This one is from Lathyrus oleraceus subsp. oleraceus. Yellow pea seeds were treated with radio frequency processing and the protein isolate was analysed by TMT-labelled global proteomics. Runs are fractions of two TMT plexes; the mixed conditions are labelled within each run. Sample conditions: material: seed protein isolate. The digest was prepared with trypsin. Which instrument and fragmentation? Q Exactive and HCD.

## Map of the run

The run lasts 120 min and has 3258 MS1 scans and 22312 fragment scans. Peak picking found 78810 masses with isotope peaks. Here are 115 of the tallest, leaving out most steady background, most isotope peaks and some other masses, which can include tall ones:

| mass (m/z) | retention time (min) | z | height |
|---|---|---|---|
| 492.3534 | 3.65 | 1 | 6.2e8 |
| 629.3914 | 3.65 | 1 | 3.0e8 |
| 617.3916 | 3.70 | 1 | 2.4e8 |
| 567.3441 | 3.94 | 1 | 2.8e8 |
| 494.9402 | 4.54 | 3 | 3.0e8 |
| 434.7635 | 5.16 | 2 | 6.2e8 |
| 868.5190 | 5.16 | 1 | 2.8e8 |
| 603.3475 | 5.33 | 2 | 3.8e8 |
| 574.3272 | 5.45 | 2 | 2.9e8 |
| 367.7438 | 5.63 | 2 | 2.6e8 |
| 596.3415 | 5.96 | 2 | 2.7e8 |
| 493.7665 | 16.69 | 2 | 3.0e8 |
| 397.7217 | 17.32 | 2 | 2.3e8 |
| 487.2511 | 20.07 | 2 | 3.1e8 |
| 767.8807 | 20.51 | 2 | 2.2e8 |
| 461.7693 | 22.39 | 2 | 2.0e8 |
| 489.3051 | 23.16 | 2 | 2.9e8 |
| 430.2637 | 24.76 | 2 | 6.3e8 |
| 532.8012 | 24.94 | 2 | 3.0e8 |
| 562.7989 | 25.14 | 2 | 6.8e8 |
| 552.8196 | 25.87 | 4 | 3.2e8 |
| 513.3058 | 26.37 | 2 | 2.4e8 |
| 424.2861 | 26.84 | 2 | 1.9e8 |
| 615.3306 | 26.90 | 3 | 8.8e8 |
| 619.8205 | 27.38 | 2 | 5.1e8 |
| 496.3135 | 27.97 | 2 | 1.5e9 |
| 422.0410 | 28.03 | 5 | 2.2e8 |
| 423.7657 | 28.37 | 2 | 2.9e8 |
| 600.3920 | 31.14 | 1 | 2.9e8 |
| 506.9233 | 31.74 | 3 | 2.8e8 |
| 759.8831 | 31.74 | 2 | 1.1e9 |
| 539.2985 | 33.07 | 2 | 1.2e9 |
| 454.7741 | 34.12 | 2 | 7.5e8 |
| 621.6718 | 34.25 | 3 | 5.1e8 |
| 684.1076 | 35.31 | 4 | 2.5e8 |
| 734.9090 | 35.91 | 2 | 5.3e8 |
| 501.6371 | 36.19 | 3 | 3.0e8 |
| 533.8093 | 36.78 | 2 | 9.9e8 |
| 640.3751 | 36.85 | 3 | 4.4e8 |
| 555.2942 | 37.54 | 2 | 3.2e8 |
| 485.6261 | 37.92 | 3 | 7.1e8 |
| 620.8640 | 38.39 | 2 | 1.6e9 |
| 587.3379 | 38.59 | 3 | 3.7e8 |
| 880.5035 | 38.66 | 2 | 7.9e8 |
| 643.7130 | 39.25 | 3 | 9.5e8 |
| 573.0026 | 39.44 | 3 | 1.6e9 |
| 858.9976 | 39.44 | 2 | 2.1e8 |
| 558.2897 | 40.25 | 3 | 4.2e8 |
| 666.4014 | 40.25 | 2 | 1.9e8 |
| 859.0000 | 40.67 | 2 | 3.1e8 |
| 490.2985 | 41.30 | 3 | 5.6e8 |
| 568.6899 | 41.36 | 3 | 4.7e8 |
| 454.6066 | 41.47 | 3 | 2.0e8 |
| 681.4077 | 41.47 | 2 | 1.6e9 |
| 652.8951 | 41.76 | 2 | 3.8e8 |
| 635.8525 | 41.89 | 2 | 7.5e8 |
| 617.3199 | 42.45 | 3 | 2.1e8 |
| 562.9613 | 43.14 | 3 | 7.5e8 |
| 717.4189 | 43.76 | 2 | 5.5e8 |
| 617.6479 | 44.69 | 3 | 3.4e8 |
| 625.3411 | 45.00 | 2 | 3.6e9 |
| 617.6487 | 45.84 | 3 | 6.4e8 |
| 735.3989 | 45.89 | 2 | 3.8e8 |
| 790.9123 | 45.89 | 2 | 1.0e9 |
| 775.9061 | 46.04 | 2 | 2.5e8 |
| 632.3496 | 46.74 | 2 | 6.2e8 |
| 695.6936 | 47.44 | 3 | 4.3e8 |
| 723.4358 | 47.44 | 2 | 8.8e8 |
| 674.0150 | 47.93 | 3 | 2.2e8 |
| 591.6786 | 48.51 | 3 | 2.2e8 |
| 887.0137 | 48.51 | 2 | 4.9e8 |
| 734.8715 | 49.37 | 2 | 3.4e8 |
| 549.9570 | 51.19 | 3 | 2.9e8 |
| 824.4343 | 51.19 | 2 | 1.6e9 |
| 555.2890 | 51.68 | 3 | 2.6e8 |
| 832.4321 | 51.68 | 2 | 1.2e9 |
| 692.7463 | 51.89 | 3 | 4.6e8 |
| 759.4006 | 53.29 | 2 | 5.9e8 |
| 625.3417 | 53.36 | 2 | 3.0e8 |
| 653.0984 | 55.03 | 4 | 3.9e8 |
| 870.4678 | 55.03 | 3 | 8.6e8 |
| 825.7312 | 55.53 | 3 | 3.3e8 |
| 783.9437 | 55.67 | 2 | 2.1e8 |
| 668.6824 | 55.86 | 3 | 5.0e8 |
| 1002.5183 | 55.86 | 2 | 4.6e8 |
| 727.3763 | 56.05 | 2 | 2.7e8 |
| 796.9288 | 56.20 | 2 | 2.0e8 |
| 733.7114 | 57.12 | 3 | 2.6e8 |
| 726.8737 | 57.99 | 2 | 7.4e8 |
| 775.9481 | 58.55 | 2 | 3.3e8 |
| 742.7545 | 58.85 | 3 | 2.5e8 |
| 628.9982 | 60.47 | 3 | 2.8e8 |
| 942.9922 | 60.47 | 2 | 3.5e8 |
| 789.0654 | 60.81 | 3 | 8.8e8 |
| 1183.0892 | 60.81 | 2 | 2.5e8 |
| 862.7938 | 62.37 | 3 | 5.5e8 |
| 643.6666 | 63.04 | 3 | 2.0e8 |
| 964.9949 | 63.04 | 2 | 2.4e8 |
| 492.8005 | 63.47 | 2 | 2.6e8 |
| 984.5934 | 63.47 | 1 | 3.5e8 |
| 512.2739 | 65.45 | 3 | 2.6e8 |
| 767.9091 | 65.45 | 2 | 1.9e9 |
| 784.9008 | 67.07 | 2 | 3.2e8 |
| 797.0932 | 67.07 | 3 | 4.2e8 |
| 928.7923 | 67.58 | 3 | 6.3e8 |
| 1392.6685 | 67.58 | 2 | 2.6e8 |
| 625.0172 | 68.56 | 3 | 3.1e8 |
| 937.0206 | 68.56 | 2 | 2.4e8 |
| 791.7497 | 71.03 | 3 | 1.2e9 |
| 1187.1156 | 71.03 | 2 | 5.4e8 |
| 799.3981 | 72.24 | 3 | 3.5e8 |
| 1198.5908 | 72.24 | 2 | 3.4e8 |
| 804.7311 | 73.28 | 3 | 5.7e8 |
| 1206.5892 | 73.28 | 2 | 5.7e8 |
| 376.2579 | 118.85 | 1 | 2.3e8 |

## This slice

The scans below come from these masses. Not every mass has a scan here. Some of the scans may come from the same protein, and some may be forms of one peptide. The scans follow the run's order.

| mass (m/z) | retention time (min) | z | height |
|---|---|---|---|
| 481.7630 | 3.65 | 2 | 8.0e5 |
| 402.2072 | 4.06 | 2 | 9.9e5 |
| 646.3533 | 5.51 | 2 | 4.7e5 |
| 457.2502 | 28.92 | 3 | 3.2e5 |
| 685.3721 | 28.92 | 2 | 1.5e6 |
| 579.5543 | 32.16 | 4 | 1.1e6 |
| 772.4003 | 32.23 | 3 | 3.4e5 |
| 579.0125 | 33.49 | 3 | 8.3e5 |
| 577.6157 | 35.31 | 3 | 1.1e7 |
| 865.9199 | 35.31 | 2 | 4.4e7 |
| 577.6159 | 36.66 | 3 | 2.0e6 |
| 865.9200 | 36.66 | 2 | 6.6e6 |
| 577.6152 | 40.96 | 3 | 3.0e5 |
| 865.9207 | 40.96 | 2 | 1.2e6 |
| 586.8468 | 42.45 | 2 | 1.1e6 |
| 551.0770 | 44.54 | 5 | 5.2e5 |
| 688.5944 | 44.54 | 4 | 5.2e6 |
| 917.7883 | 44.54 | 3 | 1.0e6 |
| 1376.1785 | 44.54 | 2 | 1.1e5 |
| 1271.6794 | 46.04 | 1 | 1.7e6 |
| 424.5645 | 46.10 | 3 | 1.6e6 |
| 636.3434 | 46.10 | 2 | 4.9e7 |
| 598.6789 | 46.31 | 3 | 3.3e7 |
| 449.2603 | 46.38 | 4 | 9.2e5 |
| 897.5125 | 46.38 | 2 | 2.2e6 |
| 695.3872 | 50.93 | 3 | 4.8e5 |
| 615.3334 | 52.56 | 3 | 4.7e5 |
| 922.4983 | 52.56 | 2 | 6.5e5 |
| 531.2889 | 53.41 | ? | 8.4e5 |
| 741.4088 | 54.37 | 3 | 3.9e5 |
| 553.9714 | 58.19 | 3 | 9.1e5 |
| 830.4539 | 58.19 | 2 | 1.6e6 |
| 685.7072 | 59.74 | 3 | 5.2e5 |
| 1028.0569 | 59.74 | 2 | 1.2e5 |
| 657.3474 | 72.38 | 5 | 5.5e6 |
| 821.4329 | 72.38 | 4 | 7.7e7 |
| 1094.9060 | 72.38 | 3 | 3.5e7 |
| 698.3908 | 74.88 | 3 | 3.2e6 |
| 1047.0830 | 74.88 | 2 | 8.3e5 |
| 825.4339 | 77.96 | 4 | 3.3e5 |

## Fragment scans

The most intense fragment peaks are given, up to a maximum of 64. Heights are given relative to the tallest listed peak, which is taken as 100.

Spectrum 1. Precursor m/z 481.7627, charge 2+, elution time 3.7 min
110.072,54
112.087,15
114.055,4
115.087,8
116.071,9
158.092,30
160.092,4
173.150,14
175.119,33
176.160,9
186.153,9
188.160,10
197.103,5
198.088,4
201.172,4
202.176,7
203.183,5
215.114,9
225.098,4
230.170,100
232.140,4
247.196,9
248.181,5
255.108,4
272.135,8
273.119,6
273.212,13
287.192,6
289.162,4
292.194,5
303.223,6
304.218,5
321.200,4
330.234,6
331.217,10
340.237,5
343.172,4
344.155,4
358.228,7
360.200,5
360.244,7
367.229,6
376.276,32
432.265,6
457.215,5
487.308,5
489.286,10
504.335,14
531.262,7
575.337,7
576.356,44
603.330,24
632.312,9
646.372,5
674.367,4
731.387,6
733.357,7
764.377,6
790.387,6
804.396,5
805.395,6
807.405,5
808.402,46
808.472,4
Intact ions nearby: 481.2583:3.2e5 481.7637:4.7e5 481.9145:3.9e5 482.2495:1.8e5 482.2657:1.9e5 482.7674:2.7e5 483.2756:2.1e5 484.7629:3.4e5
Suggested sequence: [+229.1629]-TTGNAGGR [0.99]
Source protein: Superoxide dismutase [Cu-Zn] (SODCC, Q02610)
Assigned peaks: 175.119 = y1+, 232.140 = y2+, 289.162 = y3+, 360.200 = y4+, 531.262 = y6+, 632.312 = y7+, 331.217 = b1+, 432.265 = b2+, 489.286 = b3+, 603.330 = b4+, 674.367 = b5+, 731.387 = b6+, 158.092 = y1-NH3+, 215.114 = y2-NH3+, 272.135 = y3-NH3+, 343.172 = y4-NH3+, 457.215 = y5-NH3+, 303.223 = a1+, 575.337 = a4+, 646.372 = a5+, 255.108 = TGN-H2O internal, 273.119 = TGN internal, 344.155 = TGNA internal, 112.087 = R-NH3 immonium, 230.170 = cleaved tag

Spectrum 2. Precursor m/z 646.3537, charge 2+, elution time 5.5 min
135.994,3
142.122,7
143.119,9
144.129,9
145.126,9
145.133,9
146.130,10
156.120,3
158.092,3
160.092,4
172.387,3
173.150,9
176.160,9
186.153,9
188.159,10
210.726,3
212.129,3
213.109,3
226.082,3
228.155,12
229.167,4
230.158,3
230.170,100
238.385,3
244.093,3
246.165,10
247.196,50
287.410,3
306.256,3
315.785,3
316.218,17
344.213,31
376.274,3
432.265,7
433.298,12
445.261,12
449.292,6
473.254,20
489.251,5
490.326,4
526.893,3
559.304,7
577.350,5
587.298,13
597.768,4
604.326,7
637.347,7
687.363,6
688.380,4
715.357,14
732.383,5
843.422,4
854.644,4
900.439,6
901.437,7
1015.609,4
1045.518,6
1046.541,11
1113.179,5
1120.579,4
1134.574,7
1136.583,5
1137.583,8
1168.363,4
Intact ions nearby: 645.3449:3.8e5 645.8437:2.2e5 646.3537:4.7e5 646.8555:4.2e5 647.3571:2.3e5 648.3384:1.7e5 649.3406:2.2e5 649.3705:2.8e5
Suggested sequence: [+229.1629]-NENQSGGK[+229.1629] [0.99]
Source protein: CCHC-type domain-containing protein (KIW84_033340, A0A9D4XWD3)
Assigned peaks: 376.274 = y1+, 433.298 = y2+, 577.350 = y4+, 344.213 = b1+, 473.254 = b2+, 587.298 = b3+, 715.357 = b4+, 688.380 = y5-NH3+, 316.218 = a1+, 445.261 = a2+, 559.304 = a3+, 687.363 = a4+, 637.347 = precursor-H2O++, 230.170 = cleaved tag

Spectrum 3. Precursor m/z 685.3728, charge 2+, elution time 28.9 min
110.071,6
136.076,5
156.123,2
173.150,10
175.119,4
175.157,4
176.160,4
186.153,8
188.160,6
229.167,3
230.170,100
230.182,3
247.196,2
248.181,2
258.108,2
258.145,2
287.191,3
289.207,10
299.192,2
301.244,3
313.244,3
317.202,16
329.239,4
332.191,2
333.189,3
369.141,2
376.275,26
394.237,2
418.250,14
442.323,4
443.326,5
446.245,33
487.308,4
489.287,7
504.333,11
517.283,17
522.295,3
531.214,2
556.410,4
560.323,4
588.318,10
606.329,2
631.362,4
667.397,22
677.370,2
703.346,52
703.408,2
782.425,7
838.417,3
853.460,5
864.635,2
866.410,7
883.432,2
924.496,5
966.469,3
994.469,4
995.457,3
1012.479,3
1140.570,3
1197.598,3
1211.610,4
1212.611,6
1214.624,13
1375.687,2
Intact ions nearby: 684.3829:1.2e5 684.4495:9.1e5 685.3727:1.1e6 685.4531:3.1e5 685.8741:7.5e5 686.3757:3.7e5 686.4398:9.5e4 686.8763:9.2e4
Suggested sequence: [+229.1629]-SEAADYQK[+229.1629] [0.99]
Source protein: 40S ribosomal protein S6 (KIW84_072990, A0A9D4VMF3)
Assigned peaks: 376.275 = y1+, 504.333 = y2+, 667.397 = y3+, 782.425 = y4+, 853.460 = y5+, 924.496 = y6+, 317.202 = b1+, 446.245 = b2+, 517.283 = b3+, 588.318 = b4+, 703.346 = b5+, 866.410 = b6+, 994.469 = b7+, 487.308 = y2-NH3+, 289.207 = a1+, 418.250 = a2+, 489.287 = a3+, 560.323 = a4+, 838.417 = a6+, 966.469 = a7+, 258.108 = AAD internal, 136.076 = Y immonium, 230.170 = cleaved tag

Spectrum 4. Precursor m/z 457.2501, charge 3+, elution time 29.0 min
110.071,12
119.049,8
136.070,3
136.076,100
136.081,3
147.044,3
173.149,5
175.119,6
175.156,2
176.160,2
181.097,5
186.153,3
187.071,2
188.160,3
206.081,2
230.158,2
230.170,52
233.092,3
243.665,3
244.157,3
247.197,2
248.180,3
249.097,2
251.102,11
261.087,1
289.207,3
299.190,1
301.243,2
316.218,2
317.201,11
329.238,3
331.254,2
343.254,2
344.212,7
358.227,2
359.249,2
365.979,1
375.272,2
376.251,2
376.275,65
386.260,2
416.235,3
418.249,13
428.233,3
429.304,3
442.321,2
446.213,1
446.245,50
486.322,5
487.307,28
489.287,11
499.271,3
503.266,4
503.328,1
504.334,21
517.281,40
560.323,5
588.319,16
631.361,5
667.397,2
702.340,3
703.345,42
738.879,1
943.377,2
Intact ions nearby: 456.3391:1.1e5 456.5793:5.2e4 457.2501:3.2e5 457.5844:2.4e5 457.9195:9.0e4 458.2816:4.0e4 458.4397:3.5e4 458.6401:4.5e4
Same neutral mass as scan 3, at another charge and at about the same time. Shared peaks include scan 3's b1+, b2+, b3+, b4+, b5+, y1+, y2+ and y3+.
Suggested sequence: [+229.1629]-SEAADYQK[+229.1629] [0.99]
Source protein: 40S ribosomal protein S6 (KIW84_072990, A0A9D4VMF3)
Assigned peaks: 376.275 = y1+, 504.334 = y2+, 667.397 = y3+, 317.201 = b1+, 446.245 = b2+, 517.281 = b3+, 588.319 = b4+, 703.345 = b5+, 359.249 = y1-NH3+, 486.322 = y2-H2O+, 487.307 = y2-NH3+, 244.157 = y2-NH3++, 428.233 = b2-H2O+, 499.271 = b3-H2O+, 289.207 = a1+, 418.249 = a2+, 489.287 = a3+, 560.323 = a4+, 187.071 = AD internal, 136.076 = Y immonium, 230.170 = cleaved tag

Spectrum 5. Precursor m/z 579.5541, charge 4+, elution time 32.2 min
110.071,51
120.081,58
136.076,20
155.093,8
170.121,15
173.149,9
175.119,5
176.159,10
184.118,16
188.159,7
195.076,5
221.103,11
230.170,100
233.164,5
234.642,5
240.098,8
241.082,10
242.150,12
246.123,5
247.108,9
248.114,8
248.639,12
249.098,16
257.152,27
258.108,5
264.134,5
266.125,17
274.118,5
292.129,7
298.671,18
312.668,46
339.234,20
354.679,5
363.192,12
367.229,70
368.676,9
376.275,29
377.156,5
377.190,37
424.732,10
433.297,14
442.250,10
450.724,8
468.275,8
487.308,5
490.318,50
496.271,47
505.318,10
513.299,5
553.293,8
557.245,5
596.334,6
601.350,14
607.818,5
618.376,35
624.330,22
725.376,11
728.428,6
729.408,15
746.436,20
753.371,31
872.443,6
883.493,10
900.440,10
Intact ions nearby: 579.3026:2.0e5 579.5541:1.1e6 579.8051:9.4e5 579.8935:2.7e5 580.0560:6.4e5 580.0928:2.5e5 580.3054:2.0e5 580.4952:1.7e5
Suggested sequence: [+229.1629]-HEQEFLQYQHQQGGK[+229.1629] [0.99]
Source protein: Legumin A (LEGA, P02857)
Assigned peaks: 376.275 = y1+, 433.297 = y2+, 490.318 = y3+, 618.376 = y4+, 746.436 = y5+, 883.493 = y6+, 442.250 = y6++, 367.229 = b1+, 184.118 = b1++, 496.271 = b2+, 248.639 = b2++, 624.330 = b3+, 312.668 = b3++, 753.371 = b4+, 377.190 = b4++, 900.440 = b5+, 450.724 = b5++, 601.350 = y4-NH3+, 729.408 = y5-NH3+, 368.676 = b4-NH3++, 339.234 = a1+, 468.275 = a2+, 596.334 = a3+, 725.376 = a4+, 872.443 = a5+, 240.098 = EQ-H2O internal, 242.150 = LQ internal, 258.108 = EQ internal, 264.134 = QY-CO internal, 266.125 = QH internal, 292.129 = QY internal, 557.245 = QYQH internal, 110.071 = H immonium, 120.081 = F immonium, 136.076 = Y immonium, 230.170 = cleaved tag

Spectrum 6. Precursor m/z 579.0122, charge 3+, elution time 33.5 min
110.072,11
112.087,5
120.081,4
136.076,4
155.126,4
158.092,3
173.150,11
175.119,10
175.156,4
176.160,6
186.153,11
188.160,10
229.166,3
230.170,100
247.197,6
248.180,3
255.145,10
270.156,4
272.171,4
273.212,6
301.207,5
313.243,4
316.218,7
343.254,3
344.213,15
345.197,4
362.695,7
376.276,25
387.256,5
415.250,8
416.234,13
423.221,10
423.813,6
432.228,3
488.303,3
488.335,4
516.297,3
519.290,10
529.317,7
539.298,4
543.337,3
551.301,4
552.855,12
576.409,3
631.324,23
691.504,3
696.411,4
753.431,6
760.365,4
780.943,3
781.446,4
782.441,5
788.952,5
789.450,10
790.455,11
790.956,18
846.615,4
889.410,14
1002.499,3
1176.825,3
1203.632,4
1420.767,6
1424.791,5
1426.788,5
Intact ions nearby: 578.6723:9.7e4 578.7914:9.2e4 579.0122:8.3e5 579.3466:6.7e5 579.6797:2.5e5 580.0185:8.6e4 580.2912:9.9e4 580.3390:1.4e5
Suggested sequence: [+229.1629]-NATDEELK[+229.1629]K[+229.1629] [0.99]
Source protein: J domain-containing protein (KIW84_015400, A0A9D5BQF5)
Assigned peaks: 376.276 = y1+, 846.615 = y3+, 423.813 = y3++, 488.335 = y4++, 552.855 = y5++, 696.411 = y8++, 344.213 = b1+, 415.250 = b2+, 516.297 = b3+, 631.324 = b4+, 760.365 = b5+, 889.410 = b6+, 1002.499 = b7+, 316.218 = a1+, 387.256 = a2+, 488.303 = a3+, 230.170 = cleaved tag

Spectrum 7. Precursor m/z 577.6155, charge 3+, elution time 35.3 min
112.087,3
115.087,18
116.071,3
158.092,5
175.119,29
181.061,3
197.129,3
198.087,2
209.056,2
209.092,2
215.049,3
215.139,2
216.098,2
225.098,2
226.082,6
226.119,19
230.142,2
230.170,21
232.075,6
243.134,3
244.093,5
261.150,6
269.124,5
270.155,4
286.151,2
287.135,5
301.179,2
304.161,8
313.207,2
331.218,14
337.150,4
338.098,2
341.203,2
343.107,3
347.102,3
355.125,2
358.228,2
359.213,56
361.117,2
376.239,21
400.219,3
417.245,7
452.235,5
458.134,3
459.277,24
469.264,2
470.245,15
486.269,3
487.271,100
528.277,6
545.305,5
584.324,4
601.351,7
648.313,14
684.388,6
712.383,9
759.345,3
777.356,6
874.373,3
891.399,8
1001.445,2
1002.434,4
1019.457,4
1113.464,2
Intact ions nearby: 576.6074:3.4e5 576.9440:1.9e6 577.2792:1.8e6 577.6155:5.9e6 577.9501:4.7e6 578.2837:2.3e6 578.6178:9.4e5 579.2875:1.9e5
Suggested sequence: [+229.1629]-EQPQQNECQLER [0.99]
Source protein: Legumin A (LEGA, P02857)
Assigned peaks: 175.119 = y1+, 304.161 = y2+, 417.245 = y3+, 545.305 = y4+, 648.313 = y5+, 777.356 = y6+, 891.399 = y7+, 1019.457 = y8+, 359.213 = b1+, 487.271 = b2+, 584.324 = b3+, 712.383 = b4+, 158.092 = y1-NH3+, 286.151 = y2-H2O+, 287.135 = y2-NH3+, 400.219 = y3-NH3+, 528.277 = y4-NH3+, 759.345 = y6-H2O+, 874.373 = y7-NH3+, 1001.445 = y8-H2O+, 1002.434 = y8-NH3+, 469.264 = b2-H2O+, 470.245 = b2-NH3+, 331.218 = a1+, 459.277 = a2+, 684.388 = a4+, 215.139 = LE-CO internal, 216.098 = NE-CO internal, 226.082 = NE-H2O internal, 226.119 = QP internal, 232.075 = CQ internal, 243.134 = LE internal, 244.093 = NE internal, 343.107 = ECQ-H2O internal, 347.102 = NEC internal, 361.117 = ECQ internal, 112.087 = R-NH3 immonium, 230.170 = cleaved tag

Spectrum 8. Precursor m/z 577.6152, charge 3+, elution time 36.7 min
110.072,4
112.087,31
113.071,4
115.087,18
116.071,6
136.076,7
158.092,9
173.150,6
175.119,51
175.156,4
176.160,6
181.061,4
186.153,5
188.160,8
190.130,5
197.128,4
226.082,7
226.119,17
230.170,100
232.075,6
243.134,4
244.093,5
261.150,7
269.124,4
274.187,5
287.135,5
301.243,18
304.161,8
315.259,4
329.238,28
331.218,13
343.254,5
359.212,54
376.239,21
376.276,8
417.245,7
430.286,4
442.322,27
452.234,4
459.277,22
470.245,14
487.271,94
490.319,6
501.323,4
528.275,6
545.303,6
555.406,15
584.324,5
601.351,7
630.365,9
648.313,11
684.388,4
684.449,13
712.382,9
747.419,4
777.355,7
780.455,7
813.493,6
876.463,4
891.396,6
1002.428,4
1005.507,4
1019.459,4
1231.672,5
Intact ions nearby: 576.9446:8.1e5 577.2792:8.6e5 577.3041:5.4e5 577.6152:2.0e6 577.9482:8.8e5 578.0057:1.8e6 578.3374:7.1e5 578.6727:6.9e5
Same precursor as scan 7. Shared peaks include scan 7's y1+, y2+, y3+, y4+, y5+, y6+, y7+ and y8+.
Suggested sequence: [+229.1629]-EQPQQNECQLER [0.99]
Source protein: Legumin A (LEGA, P02857)
Assigned peaks: 175.119 = y1+, 304.161 = y2+, 417.245 = y3+, 545.303 = y4+, 648.313 = y5+, 777.355 = y6+, 891.396 = y7+, 1019.459 = y8+, 359.212 = b1+, 487.271 = b2+, 584.324 = b3+, 712.382 = b4+, 158.092 = y1-NH3+, 287.135 = y2-NH3+, 528.275 = y4-NH3+, 1002.428 = y8-NH3+, 470.245 = b2-NH3+, 331.218 = a1+, 459.277 = a2+, 684.388 = a4+, 226.082 = NE-H2O internal, 226.119 = QP internal, 232.075 = CQ internal, 243.134 = LE internal, 244.093 = NE internal, 112.087 = R-NH3 immonium, 230.170 = cleaved tag

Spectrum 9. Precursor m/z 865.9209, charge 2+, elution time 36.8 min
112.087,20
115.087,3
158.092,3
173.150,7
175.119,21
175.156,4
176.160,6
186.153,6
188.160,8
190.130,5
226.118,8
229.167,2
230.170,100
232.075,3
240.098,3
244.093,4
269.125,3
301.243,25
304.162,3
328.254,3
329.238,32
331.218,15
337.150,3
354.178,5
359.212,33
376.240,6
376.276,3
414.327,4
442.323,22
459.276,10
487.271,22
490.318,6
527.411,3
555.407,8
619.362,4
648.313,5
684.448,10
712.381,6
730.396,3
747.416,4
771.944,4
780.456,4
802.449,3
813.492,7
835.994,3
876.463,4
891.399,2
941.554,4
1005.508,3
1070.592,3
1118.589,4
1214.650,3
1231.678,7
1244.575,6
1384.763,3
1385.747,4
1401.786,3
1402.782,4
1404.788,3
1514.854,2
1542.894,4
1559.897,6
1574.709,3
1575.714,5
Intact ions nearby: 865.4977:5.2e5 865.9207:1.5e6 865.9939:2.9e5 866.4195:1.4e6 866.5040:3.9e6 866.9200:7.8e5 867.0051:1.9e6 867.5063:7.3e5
The same neutral mass as scan 7, at another charge, but 2 min later. Recurring here: that scan's b1+, b2+, b4+, y1+, y2+, y5+ and y7+.
Suggested sequence: [+229.1629]-EQPQQNECQLER [0.99]
Source protein: Legumin A (LEGA, P02857)
Assigned peaks: 175.119 = y1+, 304.162 = y2+, 648.313 = y5+, 891.399 = y7+, 1244.575 = y10+, 359.212 = b1+, 487.271 = b2+, 712.381 = b4+, 158.092 = y1-NH3+, 331.218 = a1+, 459.276 = a2+, 354.178 = QPQ internal, 112.087 = R-NH3 immonium, 230.170 = cleaved tag

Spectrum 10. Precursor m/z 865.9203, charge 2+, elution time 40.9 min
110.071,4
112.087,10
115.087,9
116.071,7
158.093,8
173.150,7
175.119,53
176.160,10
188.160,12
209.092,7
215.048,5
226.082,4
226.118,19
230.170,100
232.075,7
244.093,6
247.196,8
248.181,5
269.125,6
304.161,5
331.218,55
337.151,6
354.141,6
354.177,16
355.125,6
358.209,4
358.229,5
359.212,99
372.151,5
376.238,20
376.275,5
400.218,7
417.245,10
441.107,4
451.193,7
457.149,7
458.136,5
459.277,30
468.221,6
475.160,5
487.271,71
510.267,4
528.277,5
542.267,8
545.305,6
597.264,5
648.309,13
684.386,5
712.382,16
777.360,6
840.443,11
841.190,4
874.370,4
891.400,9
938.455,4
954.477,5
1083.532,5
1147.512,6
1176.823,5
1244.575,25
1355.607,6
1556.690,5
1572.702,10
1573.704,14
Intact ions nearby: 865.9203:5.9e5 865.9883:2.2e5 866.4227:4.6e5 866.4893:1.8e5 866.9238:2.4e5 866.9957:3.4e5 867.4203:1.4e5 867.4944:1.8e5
The same precursor as scan 9, but 4 min later. Recurring here: that scan's b1+, b2+, b4+, y1+, y2+, y5+, y7+ and y10+.
Suggested sequence: [+229.1629]-EQPQQNECQLER [0.99]
Source protein: Legumin A (LEGA, P02857)
Assigned peaks: 175.119 = y1+, 304.161 = y2+, 417.245 = y3+, 545.305 = y4+, 648.309 = y5+, 777.360 = y6+, 891.400 = y7+, 1147.512 = y9+, 1244.575 = y10+, 359.212 = b1+, 487.271 = b2+, 712.382 = b4+, 840.443 = b5+, 954.477 = b6+, 1083.532 = b7+, 158.093 = y1-NH3+, 400.218 = y3-NH3+, 528.277 = y4-NH3+, 874.370 = y7-NH3+, 1355.607 = y11-NH3+, 331.218 = a1+, 459.277 = a2+, 684.386 = a4+, 226.082 = NE-H2O internal, 226.118 = QP internal, 232.075 = CQ internal, 244.093 = NE internal, 354.141 = QNE-H2O internal, 354.177 = QPQ internal, 372.151 = QNE internal, 468.221 = PQQN internal, 475.160 = QNEC internal, 597.264 = PQQNE internal, 112.087 = R-NH3 immonium, 230.170 = cleaved tag

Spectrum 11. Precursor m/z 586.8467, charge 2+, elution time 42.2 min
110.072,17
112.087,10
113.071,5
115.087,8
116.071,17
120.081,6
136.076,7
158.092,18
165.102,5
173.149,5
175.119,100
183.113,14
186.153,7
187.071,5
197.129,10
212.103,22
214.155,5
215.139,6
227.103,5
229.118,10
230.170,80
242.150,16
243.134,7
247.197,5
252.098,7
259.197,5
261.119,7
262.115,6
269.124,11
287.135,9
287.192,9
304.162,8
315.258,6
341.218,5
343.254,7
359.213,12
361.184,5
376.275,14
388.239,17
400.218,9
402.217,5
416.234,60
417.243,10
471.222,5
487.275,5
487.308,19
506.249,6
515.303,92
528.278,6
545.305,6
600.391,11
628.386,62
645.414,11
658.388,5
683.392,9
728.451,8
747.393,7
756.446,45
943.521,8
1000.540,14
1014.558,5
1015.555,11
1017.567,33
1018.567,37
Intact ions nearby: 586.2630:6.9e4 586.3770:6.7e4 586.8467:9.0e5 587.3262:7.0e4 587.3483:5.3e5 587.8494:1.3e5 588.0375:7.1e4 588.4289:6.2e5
Suggested sequence: [+229.1629]-GEVLQLER [0.99]
Source protein: glutamate--tRNA ligase (KIW84_064246, A0A9D4WDU0)
Assigned peaks: 175.119 = y1+, 304.162 = y2+, 417.243 = y3+, 545.305 = y4+, 658.388 = y5+, 287.192 = b1+, 416.234 = b2+, 515.303 = b3+, 628.386 = b4+, 756.446 = b5+, 158.092 = y1-NH3+, 287.135 = y2-NH3+, 400.218 = y3-NH3+, 528.278 = y4-NH3+, 259.197 = a1+, 388.239 = a2+, 487.308 = a3+, 600.391 = a4+, 728.451 = a5+, 214.155 = LQ-CO internal, 215.139 = LE-CO internal, 229.118 = EV internal, 242.150 = LQ internal, 243.134 = LE internal, 341.218 = VLQ internal, 112.087 = R-NH3 immonium, 230.170 = cleaved tag

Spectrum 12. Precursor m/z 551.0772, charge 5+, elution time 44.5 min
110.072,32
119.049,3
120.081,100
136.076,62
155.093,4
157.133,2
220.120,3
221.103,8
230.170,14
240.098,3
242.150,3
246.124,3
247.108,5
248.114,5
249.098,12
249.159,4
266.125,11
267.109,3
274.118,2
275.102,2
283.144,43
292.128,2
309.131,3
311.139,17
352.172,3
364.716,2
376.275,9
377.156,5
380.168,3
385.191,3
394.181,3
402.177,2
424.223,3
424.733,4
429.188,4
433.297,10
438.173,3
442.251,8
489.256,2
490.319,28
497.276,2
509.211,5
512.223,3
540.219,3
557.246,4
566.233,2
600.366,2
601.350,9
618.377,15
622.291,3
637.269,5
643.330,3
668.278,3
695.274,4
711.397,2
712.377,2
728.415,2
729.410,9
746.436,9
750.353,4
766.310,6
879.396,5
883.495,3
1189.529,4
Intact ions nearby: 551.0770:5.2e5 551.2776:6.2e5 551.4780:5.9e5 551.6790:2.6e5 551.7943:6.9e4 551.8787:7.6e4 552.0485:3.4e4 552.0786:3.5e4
Relative to scan 5, the neutral mass is about 436.16 Da heavier. Shared peaks include scan 5's y1+, y2+, y3+, y4+, y5+, y6+ and y6++. Shifted by that mass: scan 5's b4+ to 1189.529 (b10+ here).
Suggested sequence: FYLAGNHEQEFLQYQHQQGGK[+229.1629] [0.90]
Source protein: Legumin A (LEGA, P02857)
Assigned peaks: 376.275 = y1+, 433.297 = y2+, 490.319 = y3+, 618.377 = y4+, 746.436 = y5+, 883.495 = y6+, 442.251 = y6++, 311.139 = b2+, 424.223 = b3+, 1189.529 = b10+, 600.366 = y4-H2O+, 601.350 = y4-NH3+, 729.410 = y5-NH3+, 643.330 = y9-NH3++, 283.144 = a2+, 242.150 = LQ internal, 249.098 = HE-H2O internal, 266.125 = QH internal, 267.109 = HE internal, 292.128 = QY internal, 309.131 = GNH internal, 380.168 = AGNH internal, 394.181 = QHQ internal, 429.188 = YQH internal, 438.173 = GNHE internal, 509.211 = NHEQ internal, 557.246 = QYQH internal, 110.072 = H immonium, 120.081 = F immonium, 136.076 = Y immonium, 230.170 = cleaved tag

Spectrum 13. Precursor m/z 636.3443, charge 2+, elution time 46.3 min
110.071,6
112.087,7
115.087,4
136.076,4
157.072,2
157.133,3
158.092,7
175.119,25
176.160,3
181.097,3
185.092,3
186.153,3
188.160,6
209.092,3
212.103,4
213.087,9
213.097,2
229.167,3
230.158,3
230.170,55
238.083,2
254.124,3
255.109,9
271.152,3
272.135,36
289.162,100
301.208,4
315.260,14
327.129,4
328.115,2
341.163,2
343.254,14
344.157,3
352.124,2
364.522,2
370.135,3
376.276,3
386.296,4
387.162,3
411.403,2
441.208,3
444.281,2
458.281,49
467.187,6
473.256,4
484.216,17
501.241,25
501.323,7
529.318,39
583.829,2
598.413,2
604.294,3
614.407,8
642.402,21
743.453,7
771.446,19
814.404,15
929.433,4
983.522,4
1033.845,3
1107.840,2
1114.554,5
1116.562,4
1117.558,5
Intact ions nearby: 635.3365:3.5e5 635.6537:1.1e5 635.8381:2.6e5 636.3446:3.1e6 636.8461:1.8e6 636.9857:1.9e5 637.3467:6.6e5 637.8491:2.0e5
Suggested sequence: [+229.1629]-LDALEPDNR [0.99]
Source protein: Legumin A (LEGA, P02857)
Assigned peaks: 175.119 = y1+, 289.162 = y2+, 501.241 = y4+, 814.404 = y7+, 929.433 = y8+, 343.254 = b1+, 458.281 = b2+, 529.318 = b3+, 642.402 = b4+, 771.446 = b5+, 983.522 = b7+, 158.092 = y1-NH3+, 271.152 = y2-H2O+, 272.135 = y2-NH3+, 387.162 = y3-NH3+, 484.216 = y4-NH3+, 315.260 = a1+, 501.323 = a3+, 614.407 = a4+, 743.453 = a5+, 185.092 = PD-CO internal, 213.087 = PD internal, 327.129 = PDN internal, 112.087 = R-NH3 immonium, 230.170 = cleaved tag

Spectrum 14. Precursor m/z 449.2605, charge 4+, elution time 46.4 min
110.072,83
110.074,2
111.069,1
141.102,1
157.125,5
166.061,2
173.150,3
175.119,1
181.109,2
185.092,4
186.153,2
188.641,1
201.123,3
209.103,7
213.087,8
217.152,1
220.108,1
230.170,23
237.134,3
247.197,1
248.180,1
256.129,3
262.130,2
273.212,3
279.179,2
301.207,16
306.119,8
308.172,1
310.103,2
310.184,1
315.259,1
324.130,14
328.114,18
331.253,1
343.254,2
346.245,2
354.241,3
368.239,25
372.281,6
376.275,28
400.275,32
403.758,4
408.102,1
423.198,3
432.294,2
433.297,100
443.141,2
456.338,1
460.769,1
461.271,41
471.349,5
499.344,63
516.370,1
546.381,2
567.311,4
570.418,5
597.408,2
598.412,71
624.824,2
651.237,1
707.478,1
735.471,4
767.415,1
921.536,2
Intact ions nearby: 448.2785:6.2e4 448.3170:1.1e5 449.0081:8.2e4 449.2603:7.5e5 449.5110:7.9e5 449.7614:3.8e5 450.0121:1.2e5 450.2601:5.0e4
Suggested sequence: [+229.1629]-AVVVHADPDDLGK[+229.1629] [0.99]
Source protein: Superoxide dismutase [Cu-Zn] (SODCC, Q02610)
Assigned peaks: 376.275 = y1+, 188.641 = y1++, 433.297 = y2+, 217.152 = y2++, 546.381 = y3+, 301.207 = b1+, 400.275 = b2+, 499.344 = b3+, 598.412 = b4+, 735.471 = b5+, 368.239 = b5++, 403.758 = b6++, 921.536 = b7+, 461.271 = b7++, 567.311 = b9++, 624.824 = b10++, 273.212 = a1+, 372.281 = a2+, 471.349 = a3+, 570.418 = a4+, 707.478 = a5+, 181.109 = HA-CO internal, 185.092 = DP-CO internal, 209.103 = HA internal, 213.087 = DP internal, 237.134 = VH internal, 308.172 = VHA internal, 324.130 = HAD internal, 328.114 = DPD internal, 423.198 = VHAD internal, 443.141 = DPDD internal, 110.072 = H immonium, 230.170 = cleaved tag

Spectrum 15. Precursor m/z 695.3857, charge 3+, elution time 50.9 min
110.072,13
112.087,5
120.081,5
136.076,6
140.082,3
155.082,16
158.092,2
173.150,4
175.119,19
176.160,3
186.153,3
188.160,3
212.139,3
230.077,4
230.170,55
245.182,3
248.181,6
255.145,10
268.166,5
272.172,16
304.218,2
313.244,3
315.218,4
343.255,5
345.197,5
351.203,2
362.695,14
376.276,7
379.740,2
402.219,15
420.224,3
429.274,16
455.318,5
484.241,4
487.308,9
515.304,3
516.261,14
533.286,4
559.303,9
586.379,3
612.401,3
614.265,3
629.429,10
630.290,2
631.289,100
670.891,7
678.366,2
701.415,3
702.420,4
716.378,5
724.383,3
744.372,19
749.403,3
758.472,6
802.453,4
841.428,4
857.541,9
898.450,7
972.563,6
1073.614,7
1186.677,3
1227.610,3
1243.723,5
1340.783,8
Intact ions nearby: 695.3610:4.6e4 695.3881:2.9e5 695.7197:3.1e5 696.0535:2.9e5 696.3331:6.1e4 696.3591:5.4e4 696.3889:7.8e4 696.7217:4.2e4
Suggested sequence: [+229.1629]-GDNDLPGLTDVEK[+229.1629]PR [0.99]
Source protein: 40S ribosomal protein S6 (KIW84_072990, A0A9D4VMF3)
Assigned peaks: 175.119 = y1+, 272.172 = y2+, 629.429 = y3+, 315.218 = y3++, 758.472 = y4+, 379.740 = y4++, 857.541 = y5+, 429.274 = y5++, 972.563 = y6+, 1073.614 = y7+, 1243.723 = y9+, 1340.783 = y10+, 670.891 = y10++, 402.219 = b2+, 516.261 = b3+, 631.289 = b4+, 744.372 = b5+, 841.428 = b6+, 898.450 = b7+, 1227.610 = b10+, 158.092 = y1-NH3+, 255.145 = y2-NH3+, 612.401 = y3-NH3+, 614.265 = b4-NH3+, 716.378 = a5+, 155.082 = PG internal, 230.077 = DN internal, 268.166 = LPG internal, 455.318 = K[+229.1629]P internal, 484.241 = PGLTD internal, 487.308 = EK[+229.1629] internal, 586.379 = VEK[+229.1629] internal, 112.087 = R-NH3 immonium, 230.170 = cleaved tag

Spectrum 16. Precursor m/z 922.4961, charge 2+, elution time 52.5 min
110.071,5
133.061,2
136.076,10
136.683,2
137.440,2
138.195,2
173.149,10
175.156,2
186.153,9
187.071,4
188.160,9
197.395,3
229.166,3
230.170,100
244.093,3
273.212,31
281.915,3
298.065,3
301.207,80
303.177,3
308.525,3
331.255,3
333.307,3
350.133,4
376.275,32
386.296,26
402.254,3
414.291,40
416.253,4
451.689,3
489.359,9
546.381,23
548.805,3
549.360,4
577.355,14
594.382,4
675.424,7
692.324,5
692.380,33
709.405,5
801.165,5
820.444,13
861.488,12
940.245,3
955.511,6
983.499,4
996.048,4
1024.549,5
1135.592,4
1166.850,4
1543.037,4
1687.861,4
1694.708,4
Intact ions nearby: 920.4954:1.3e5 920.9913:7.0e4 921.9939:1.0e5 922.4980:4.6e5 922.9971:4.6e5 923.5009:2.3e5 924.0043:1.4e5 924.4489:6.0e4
Suggested sequence: [+229.1629]-AIYDQYGEEGLK[+229.1629] [0.99]
Source protein: J domain-containing protein (KIW84_015400, A0A9D5BQF5)
Assigned peaks: 376.275 = y1+, 489.359 = y2+, 546.381 = y3+, 675.424 = y4+, 861.488 = y6+, 1024.549 = y7+, 301.207 = b1+, 414.291 = b2+, 577.355 = b3+, 692.380 = b4+, 820.444 = b5+, 983.499 = b6+, 1135.592 = y8-NH3+, 273.212 = a1+, 386.296 = a2+, 549.360 = a3+, 955.511 = a6+, 187.071 = GE internal, 244.093 = DQ internal, 350.133 = YGE internal, 136.076 = Y immonium, 230.170 = cleaved tag

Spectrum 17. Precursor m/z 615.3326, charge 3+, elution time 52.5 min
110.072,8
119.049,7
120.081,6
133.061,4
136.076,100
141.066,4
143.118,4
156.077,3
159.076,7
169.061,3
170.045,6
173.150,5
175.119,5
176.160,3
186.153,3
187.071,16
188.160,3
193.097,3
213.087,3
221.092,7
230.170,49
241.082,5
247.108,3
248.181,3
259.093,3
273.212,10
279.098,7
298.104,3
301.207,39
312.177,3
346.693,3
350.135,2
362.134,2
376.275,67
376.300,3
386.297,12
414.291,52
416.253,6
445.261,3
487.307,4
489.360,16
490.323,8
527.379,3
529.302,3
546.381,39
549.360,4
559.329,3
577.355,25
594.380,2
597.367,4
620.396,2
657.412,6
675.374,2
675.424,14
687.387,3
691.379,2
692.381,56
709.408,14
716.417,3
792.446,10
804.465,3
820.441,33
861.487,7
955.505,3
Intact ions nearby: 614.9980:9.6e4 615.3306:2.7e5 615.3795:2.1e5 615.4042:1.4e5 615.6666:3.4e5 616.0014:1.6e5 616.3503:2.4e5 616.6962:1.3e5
The same neutral mass as scan 16, at another charge and at about the same time. The peaks in common include that scan's b3+, b4+, b5+, y1+, y2+, y3+, y4+ and y6+.
Suggested sequence: [+229.1629]-AIYDQYGEEGLK[+229.1629] [0.99]
Source protein: J domain-containing protein (KIW84_015400, A0A9D5BQF5)
Assigned peaks: 376.275 = y1+, 489.360 = y2+, 546.381 = y3+, 675.424 = y4+, 804.465 = y5+, 861.487 = y6+, 301.207 = b1+, 414.291 = b2+, 577.355 = b3+, 692.381 = b4+, 820.441 = b5+, 657.412 = y4-H2O+, 273.212 = a1+, 386.297 = a2+, 549.360 = a3+, 792.446 = a5+, 159.076 = GE-CO internal, 169.061 = GE-H2O internal, 187.071 = GE internal, 193.097 = YG-CO internal, 221.092 = YG internal, 241.082 = EE-H2O internal, 259.093 = EE internal, 279.098 = YD internal, 350.135 = YGE internal, 136.076 = Y immonium, 230.170 = cleaved tag

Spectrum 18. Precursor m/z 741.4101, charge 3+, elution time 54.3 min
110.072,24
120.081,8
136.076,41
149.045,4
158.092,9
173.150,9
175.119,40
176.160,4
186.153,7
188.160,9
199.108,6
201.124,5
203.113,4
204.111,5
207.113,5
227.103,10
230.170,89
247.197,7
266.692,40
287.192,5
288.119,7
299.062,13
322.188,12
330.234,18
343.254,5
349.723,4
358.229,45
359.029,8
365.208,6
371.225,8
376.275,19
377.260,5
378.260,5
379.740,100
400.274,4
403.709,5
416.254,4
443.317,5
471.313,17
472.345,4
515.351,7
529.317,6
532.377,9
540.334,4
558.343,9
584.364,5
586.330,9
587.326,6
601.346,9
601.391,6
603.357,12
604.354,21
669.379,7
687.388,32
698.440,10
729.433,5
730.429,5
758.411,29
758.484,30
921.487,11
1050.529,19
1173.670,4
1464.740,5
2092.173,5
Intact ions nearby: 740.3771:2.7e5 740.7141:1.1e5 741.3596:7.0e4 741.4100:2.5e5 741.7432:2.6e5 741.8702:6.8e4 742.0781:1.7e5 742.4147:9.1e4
Suggested sequence: [+229.1629]-QISEAYEVLSDPEK[+229.1629]R [0.99]
Source protein: a variant or close relative of J domain-containing protein (KIW84_015400, A0A9D5BQF5)
Assigned peaks: 175.119 = y1+, 532.377 = y2+, 266.692 = y2++, 379.740 = y4++, 358.229 = b1+, 471.313 = b2+, 558.343 = b3+, 687.388 = b4+, 921.487 = b6+, 1050.529 = b7+, 1464.740 = b11+, 158.092 = y1-NH3+, 515.351 = y2-NH3+, 371.225 = y4-NH3++, 540.334 = b3-H2O+, 669.379 = b4-H2O+, 330.234 = a1+, 443.317 = a2+, 199.108 = PE-CO internal, 201.124 = IS internal, 227.103 = PE internal, 288.119 = SEA internal, 584.364 = PEK[+229.1629] internal, 136.076 = Y immonium, 230.170 = cleaved tag

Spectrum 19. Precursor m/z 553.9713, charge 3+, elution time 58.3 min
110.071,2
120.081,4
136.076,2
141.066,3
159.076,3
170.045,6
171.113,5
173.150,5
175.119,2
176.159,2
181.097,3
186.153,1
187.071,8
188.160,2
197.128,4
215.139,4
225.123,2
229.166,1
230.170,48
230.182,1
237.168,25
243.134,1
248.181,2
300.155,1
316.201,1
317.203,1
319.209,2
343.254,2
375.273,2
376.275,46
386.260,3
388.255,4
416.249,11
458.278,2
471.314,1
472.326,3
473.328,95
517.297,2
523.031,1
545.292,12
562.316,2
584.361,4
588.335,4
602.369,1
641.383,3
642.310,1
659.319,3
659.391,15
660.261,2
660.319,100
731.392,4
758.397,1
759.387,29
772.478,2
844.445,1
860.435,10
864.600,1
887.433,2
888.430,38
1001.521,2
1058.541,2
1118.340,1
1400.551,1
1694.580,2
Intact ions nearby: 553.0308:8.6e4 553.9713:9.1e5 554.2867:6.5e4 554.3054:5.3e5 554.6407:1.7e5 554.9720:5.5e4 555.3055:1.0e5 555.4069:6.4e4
Suggested sequence: [+229.1629]-WEDVEIGEPK[+229.1629] [0.99]
Source protein: Probable quinone oxidoreductase (KIW84_076259, A0A9D4VXP2)
Assigned peaks: 376.275 = y1+, 473.328 = y2+, 237.168 = y2++, 602.369 = y3+, 659.391 = y4+, 772.478 = y5+, 416.249 = b1+, 545.292 = b2+, 660.319 = b3+, 759.387 = b4+, 888.430 = b5+, 1001.521 = b6+, 1058.541 = b7+, 584.361 = y3-H2O+, 641.383 = y4-H2O+, 642.310 = b3-H2O+, 388.255 = a1+, 517.297 = a2+, 731.392 = a4+, 860.435 = a5+, 159.076 = GE-CO internal, 171.113 = IG internal, 187.071 = GE internal, 215.139 = EI-CO internal, 225.123 = EI-H2O internal, 243.134 = EI internal, 300.155 = EIG internal, 230.170 = cleaved tag

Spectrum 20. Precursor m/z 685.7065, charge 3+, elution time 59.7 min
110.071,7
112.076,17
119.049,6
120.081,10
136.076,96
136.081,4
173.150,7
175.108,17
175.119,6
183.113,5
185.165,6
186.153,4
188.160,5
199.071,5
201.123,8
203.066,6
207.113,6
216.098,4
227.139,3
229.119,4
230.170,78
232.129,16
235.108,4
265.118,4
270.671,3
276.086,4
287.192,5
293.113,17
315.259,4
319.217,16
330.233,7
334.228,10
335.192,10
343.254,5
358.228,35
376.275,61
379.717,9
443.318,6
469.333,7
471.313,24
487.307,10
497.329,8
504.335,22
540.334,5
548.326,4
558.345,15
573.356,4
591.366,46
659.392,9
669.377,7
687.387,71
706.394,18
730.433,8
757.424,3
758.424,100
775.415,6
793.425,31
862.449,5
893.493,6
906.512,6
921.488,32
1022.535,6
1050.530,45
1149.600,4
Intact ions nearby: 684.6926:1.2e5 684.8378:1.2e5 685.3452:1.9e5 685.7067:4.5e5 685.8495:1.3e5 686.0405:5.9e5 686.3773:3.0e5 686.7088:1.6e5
Suggested sequence: [+229.1629]-QISEAYEVLSDSQK[+229.1629] [0.99]
Source protein: J domain-containing protein (KIW84_015400, A0A9D5BQF5)
Assigned peaks: 376.275 = y1+, 504.335 = y2+, 591.366 = y3+, 706.394 = y4+, 793.425 = y5+, 906.512 = y6+, 358.228 = b1+, 471.313 = b2+, 558.345 = b3+, 687.387 = b4+, 758.424 = b5+, 921.488 = b6+, 1050.530 = b7+, 1149.600 = b8+, 487.307 = y2-NH3+, 573.356 = y3-H2O+, 775.415 = y5-H2O+, 540.334 = b3-H2O+, 669.377 = b4-H2O+, 330.233 = a1+, 443.318 = a2+, 659.392 = a4+, 730.433 = a5+, 893.493 = a6+, 1022.535 = a7+, 183.113 = IS-H2O internal, 201.123 = IS internal, 203.066 = SD internal, 207.113 = AY-CO internal, 216.098 = SQ internal, 229.119 = EV internal, 235.108 = AY internal, 265.118 = YE-CO internal, 293.113 = YE internal, 136.076 = Y immonium, 230.170 = cleaved tag

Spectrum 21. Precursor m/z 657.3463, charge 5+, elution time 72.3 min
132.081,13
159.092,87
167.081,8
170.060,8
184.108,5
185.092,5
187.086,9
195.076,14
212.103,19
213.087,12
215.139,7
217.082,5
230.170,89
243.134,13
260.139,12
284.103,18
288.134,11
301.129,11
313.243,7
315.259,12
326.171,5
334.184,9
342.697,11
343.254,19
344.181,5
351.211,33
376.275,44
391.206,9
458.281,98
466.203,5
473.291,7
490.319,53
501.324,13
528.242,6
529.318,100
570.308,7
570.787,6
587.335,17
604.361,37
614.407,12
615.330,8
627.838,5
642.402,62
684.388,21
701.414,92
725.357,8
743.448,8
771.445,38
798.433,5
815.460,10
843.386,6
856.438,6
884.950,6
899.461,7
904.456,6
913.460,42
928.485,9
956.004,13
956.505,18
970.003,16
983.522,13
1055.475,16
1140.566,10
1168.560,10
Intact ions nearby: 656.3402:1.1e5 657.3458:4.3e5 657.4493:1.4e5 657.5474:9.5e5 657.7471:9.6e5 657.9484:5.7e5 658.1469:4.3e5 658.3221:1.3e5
Relative to scan 13, this peptide measures about 2011.02 Da heavier. Recurring here: that scan's b1+, b2+, b3+, b4+, b5+ and b7+.
Suggested sequence: [+229.1629]-LDALEPDNRIESEGGLIETWNPNNK[+229.1629] [0.99]
Source protein: Legumin A (LEGA, P02857)
Assigned peaks: 376.275 = y1+, 490.319 = y2+, 604.361 = y3+, 701.414 = y4+, 351.211 = y4++, 815.460 = y5+, 343.254 = b1+, 458.281 = b2+, 529.318 = b3+, 642.402 = b4+, 771.445 = b5+, 983.522 = b7+, 856.438 = b13++, 884.950 = b14++, 913.460 = b15++, 970.003 = b16++, 473.291 = y2-NH3+, 587.335 = y3-NH3+, 684.388 = y4-NH3+, 342.697 = y4-NH3++, 798.433 = y5-NH3+, 904.456 = b15-H2O++, 315.259 = a1+, 501.324 = a3+, 614.407 = a4+, 743.448 = a5+, 184.108 = NP-CO internal, 185.092 = PD-CO internal, 212.103 = NP internal, 213.087 = PD internal, 215.139 = LE-CO internal, 217.082 = ES internal, 243.134 = LE internal, 260.139 = TW-CO internal, 288.134 = TW internal, 301.129 = WN internal, 326.171 = IET-H2O internal, 344.181 = IET internal, 725.357 = PDNRIE internal, 159.092 = W immonium, 230.170 = cleaved tag

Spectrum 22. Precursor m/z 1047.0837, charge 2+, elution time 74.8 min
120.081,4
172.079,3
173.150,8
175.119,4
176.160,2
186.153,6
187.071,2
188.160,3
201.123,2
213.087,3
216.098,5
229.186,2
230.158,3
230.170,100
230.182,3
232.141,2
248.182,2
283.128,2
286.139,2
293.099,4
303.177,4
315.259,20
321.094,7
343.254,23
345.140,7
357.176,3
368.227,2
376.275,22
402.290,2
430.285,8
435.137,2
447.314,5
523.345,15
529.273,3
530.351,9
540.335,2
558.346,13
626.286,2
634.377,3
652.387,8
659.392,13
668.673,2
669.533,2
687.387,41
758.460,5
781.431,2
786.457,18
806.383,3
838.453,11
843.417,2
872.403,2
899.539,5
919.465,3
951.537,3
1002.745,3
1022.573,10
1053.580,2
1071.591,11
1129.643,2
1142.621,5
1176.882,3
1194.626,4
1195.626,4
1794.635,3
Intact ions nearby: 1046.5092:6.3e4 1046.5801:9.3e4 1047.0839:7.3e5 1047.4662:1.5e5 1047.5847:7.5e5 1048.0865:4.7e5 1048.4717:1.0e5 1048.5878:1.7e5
Suggested sequence: [+229.1629]-ISQEVLGDALGEEFK[+229.1629] [0.99]
Source protein: 40S ribosomal protein S6 (KIW84_072990, A0A9D4VMF3)
Assigned peaks: 376.275 = y1+, 523.345 = y2+, 652.387 = y3+, 781.431 = y4+, 838.453 = y5+, 951.537 = y6+, 1022.573 = y7+, 1194.626 = y9+, 343.254 = b1+, 430.285 = b2+, 558.346 = b3+, 687.387 = b4+, 786.457 = b5+, 899.539 = b6+, 1071.591 = b8+, 1142.621 = b9+, 634.377 = y3-H2O+, 540.335 = b3-H2O+, 1053.580 = b8-H2O+, 315.259 = a1+, 402.290 = a2+, 530.351 = a3+, 659.392 = a4+, 758.460 = a5+, 187.071 = DA internal, 216.098 = SQ internal, 286.139 = LGD internal, 345.140 = SQE internal, 357.176 = QEV internal, 120.081 = F immonium, 230.170 = cleaved tag, 1195.626 = y9+ isotope

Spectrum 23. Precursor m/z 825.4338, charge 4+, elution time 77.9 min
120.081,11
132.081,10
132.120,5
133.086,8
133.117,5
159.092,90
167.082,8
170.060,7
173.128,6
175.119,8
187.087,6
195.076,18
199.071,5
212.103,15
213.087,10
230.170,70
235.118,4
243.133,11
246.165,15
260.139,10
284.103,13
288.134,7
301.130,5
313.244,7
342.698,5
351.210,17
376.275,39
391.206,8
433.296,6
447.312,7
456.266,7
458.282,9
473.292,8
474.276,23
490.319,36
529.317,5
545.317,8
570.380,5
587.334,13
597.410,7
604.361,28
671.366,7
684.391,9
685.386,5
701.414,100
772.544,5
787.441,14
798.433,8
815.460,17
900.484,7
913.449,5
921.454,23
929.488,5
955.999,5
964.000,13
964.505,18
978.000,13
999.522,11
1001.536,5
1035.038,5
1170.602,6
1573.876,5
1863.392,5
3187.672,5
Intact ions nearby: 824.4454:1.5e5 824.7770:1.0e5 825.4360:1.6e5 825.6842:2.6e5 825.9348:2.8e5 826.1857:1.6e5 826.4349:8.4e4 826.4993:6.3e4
Suggested sequence: no confident match

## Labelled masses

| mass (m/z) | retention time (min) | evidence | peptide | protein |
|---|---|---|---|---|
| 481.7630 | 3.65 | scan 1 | [+229.1629]-TTGNAGGR | SODCC |
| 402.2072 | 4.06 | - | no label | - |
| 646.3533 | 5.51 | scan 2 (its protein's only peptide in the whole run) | [+229.1629]-NENQSGGK[+229.1629] | CCHC-type domain-containing protein (A0A9D4XWD3) (rests on one peptide) |
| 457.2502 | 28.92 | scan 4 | [+229.1629]-SEAADYQK[+229.1629] | 40S ribosomal protein S6 (A0A9D4VMF3) |
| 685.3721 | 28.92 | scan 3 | [+229.1629]-SEAADYQK[+229.1629] | 40S ribosomal protein S6 (A0A9D4VMF3) |
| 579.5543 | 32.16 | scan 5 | [+229.1629]-HEQEFLQYQHQQGGK[+229.1629] | LEGA |
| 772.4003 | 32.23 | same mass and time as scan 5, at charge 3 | [+229.1629]-HEQEFLQYQHQQGGK[+229.1629] | LEGA |
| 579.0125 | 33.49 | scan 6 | [+229.1629]-NATDEELK[+229.1629]K[+229.1629] | J domain-containing protein (A0A9D5BQF5) |
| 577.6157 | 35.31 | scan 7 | [+229.1629]-EQPQQNECQLER | LEGA |
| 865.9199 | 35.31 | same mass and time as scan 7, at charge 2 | [+229.1629]-EQPQQNECQLER | LEGA |
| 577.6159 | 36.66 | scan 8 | [+229.1629]-EQPQQNECQLER | LEGA |
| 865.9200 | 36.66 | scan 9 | [+229.1629]-EQPQQNECQLER | LEGA |
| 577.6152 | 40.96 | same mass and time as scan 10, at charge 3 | [+229.1629]-EQPQQNECQLER | LEGA |
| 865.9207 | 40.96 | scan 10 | [+229.1629]-EQPQQNECQLER | LEGA |
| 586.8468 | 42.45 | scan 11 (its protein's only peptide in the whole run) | [+229.1629]-GEVLQLER | glutamate--tRNA ligase (A0A9D4WDU0) (rests on one peptide) |
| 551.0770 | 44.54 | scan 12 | FYLAGNHEQEFLQYQHQQGGK[+229.1629] | LEGA |
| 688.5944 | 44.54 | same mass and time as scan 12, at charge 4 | FYLAGNHEQEFLQYQHQQGGK[+229.1629] | LEGA |
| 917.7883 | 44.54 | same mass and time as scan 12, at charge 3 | FYLAGNHEQEFLQYQHQQGGK[+229.1629] | LEGA |
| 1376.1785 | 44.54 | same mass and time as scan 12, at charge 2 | FYLAGNHEQEFLQYQHQQGGK[+229.1629] | LEGA |
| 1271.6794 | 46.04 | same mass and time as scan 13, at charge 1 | [+229.1629]-LDALEPDNR | LEGA |
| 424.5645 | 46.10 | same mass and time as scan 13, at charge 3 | [+229.1629]-LDALEPDNR | LEGA |
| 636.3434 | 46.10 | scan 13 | [+229.1629]-LDALEPDNR | LEGA |
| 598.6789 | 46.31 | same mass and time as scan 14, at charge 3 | [+229.1629]-AVVVHADPDDLGK[+229.1629] | SODCC |
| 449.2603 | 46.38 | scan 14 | [+229.1629]-AVVVHADPDDLGK[+229.1629] | SODCC |
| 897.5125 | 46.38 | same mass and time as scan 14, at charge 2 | [+229.1629]-AVVVHADPDDLGK[+229.1629] | SODCC |
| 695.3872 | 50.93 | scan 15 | [+229.1629]-GDNDLPGLTDVEK[+229.1629]PR | 40S ribosomal protein S6 (A0A9D4VMF3) |
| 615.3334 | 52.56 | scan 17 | [+229.1629]-AIYDQYGEEGLK[+229.1629] | J domain-containing protein (A0A9D5BQF5) |
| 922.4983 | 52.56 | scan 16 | [+229.1629]-AIYDQYGEEGLK[+229.1629] | J domain-containing protein (A0A9D5BQF5) |
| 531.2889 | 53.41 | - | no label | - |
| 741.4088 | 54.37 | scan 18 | [+229.1629]-QISEAYEVLSDPEK[+229.1629]R | a variant or close relative of J domain-containing protein (A0A9D5BQF5) |
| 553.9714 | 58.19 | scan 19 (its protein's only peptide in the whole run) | [+229.1629]-WEDVEIGEPK[+229.1629] | Probable quinone oxidoreductase (A0A9D4VXP2) (rests on one peptide) |
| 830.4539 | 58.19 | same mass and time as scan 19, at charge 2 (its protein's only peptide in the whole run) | [+229.1629]-WEDVEIGEPK[+229.1629] | Probable quinone oxidoreductase (A0A9D4VXP2) (rests on one peptide) |
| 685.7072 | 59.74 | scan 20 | [+229.1629]-QISEAYEVLSDSQK[+229.1629] | J domain-containing protein (A0A9D5BQF5) |
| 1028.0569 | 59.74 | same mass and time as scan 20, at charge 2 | [+229.1629]-QISEAYEVLSDSQK[+229.1629] | J domain-containing protein (A0A9D5BQF5) |
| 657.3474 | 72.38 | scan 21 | [+229.1629]-LDALEPDNRIESEGGLIETWNPNNK[+229.1629] | LEGA |
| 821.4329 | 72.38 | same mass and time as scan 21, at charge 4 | [+229.1629]-LDALEPDNRIESEGGLIETWNPNNK[+229.1629] | LEGA |
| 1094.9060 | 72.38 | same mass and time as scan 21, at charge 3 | [+229.1629]-LDALEPDNRIESEGGLIETWNPNNK[+229.1629] | LEGA |
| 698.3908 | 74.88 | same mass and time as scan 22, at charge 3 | [+229.1629]-ISQEVLGDALGEEFK[+229.1629] | 40S ribosomal protein S6 (A0A9D4VMF3) |
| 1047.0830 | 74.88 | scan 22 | [+229.1629]-ISQEVLGDALGEEFK[+229.1629] | 40S ribosomal protein S6 (A0A9D4VMF3) |
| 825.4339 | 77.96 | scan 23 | no label | - |

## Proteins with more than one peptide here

- Scans 1 and 14: 2 peptides of Superoxide dismutase [Cu-Zn] (SODCC, Q02610). These scans cover residues 115-127 and 135-142 of its 152 residues.
- Scans 3, 4, 15 and 22: 3 peptides of 40S ribosomal protein S6 (KIW84_072990, A0A9D4VMF3). These scans cover residues 32-46, 119-133 and 208-215 of its 249 residues.
- Scans 5, 7, 8, 9, 10, 12, 13 and 21: 5 peptides of Legumin A (LEGA, P02857). These scans cover residues 24-60 and 181-201 of its 517 residues.
- Scans 6, 16, 17, 18 and 20: 4 peptides of J domain-containing protein (KIW84_015400, A0A9D5BQF5) or of its close relatives.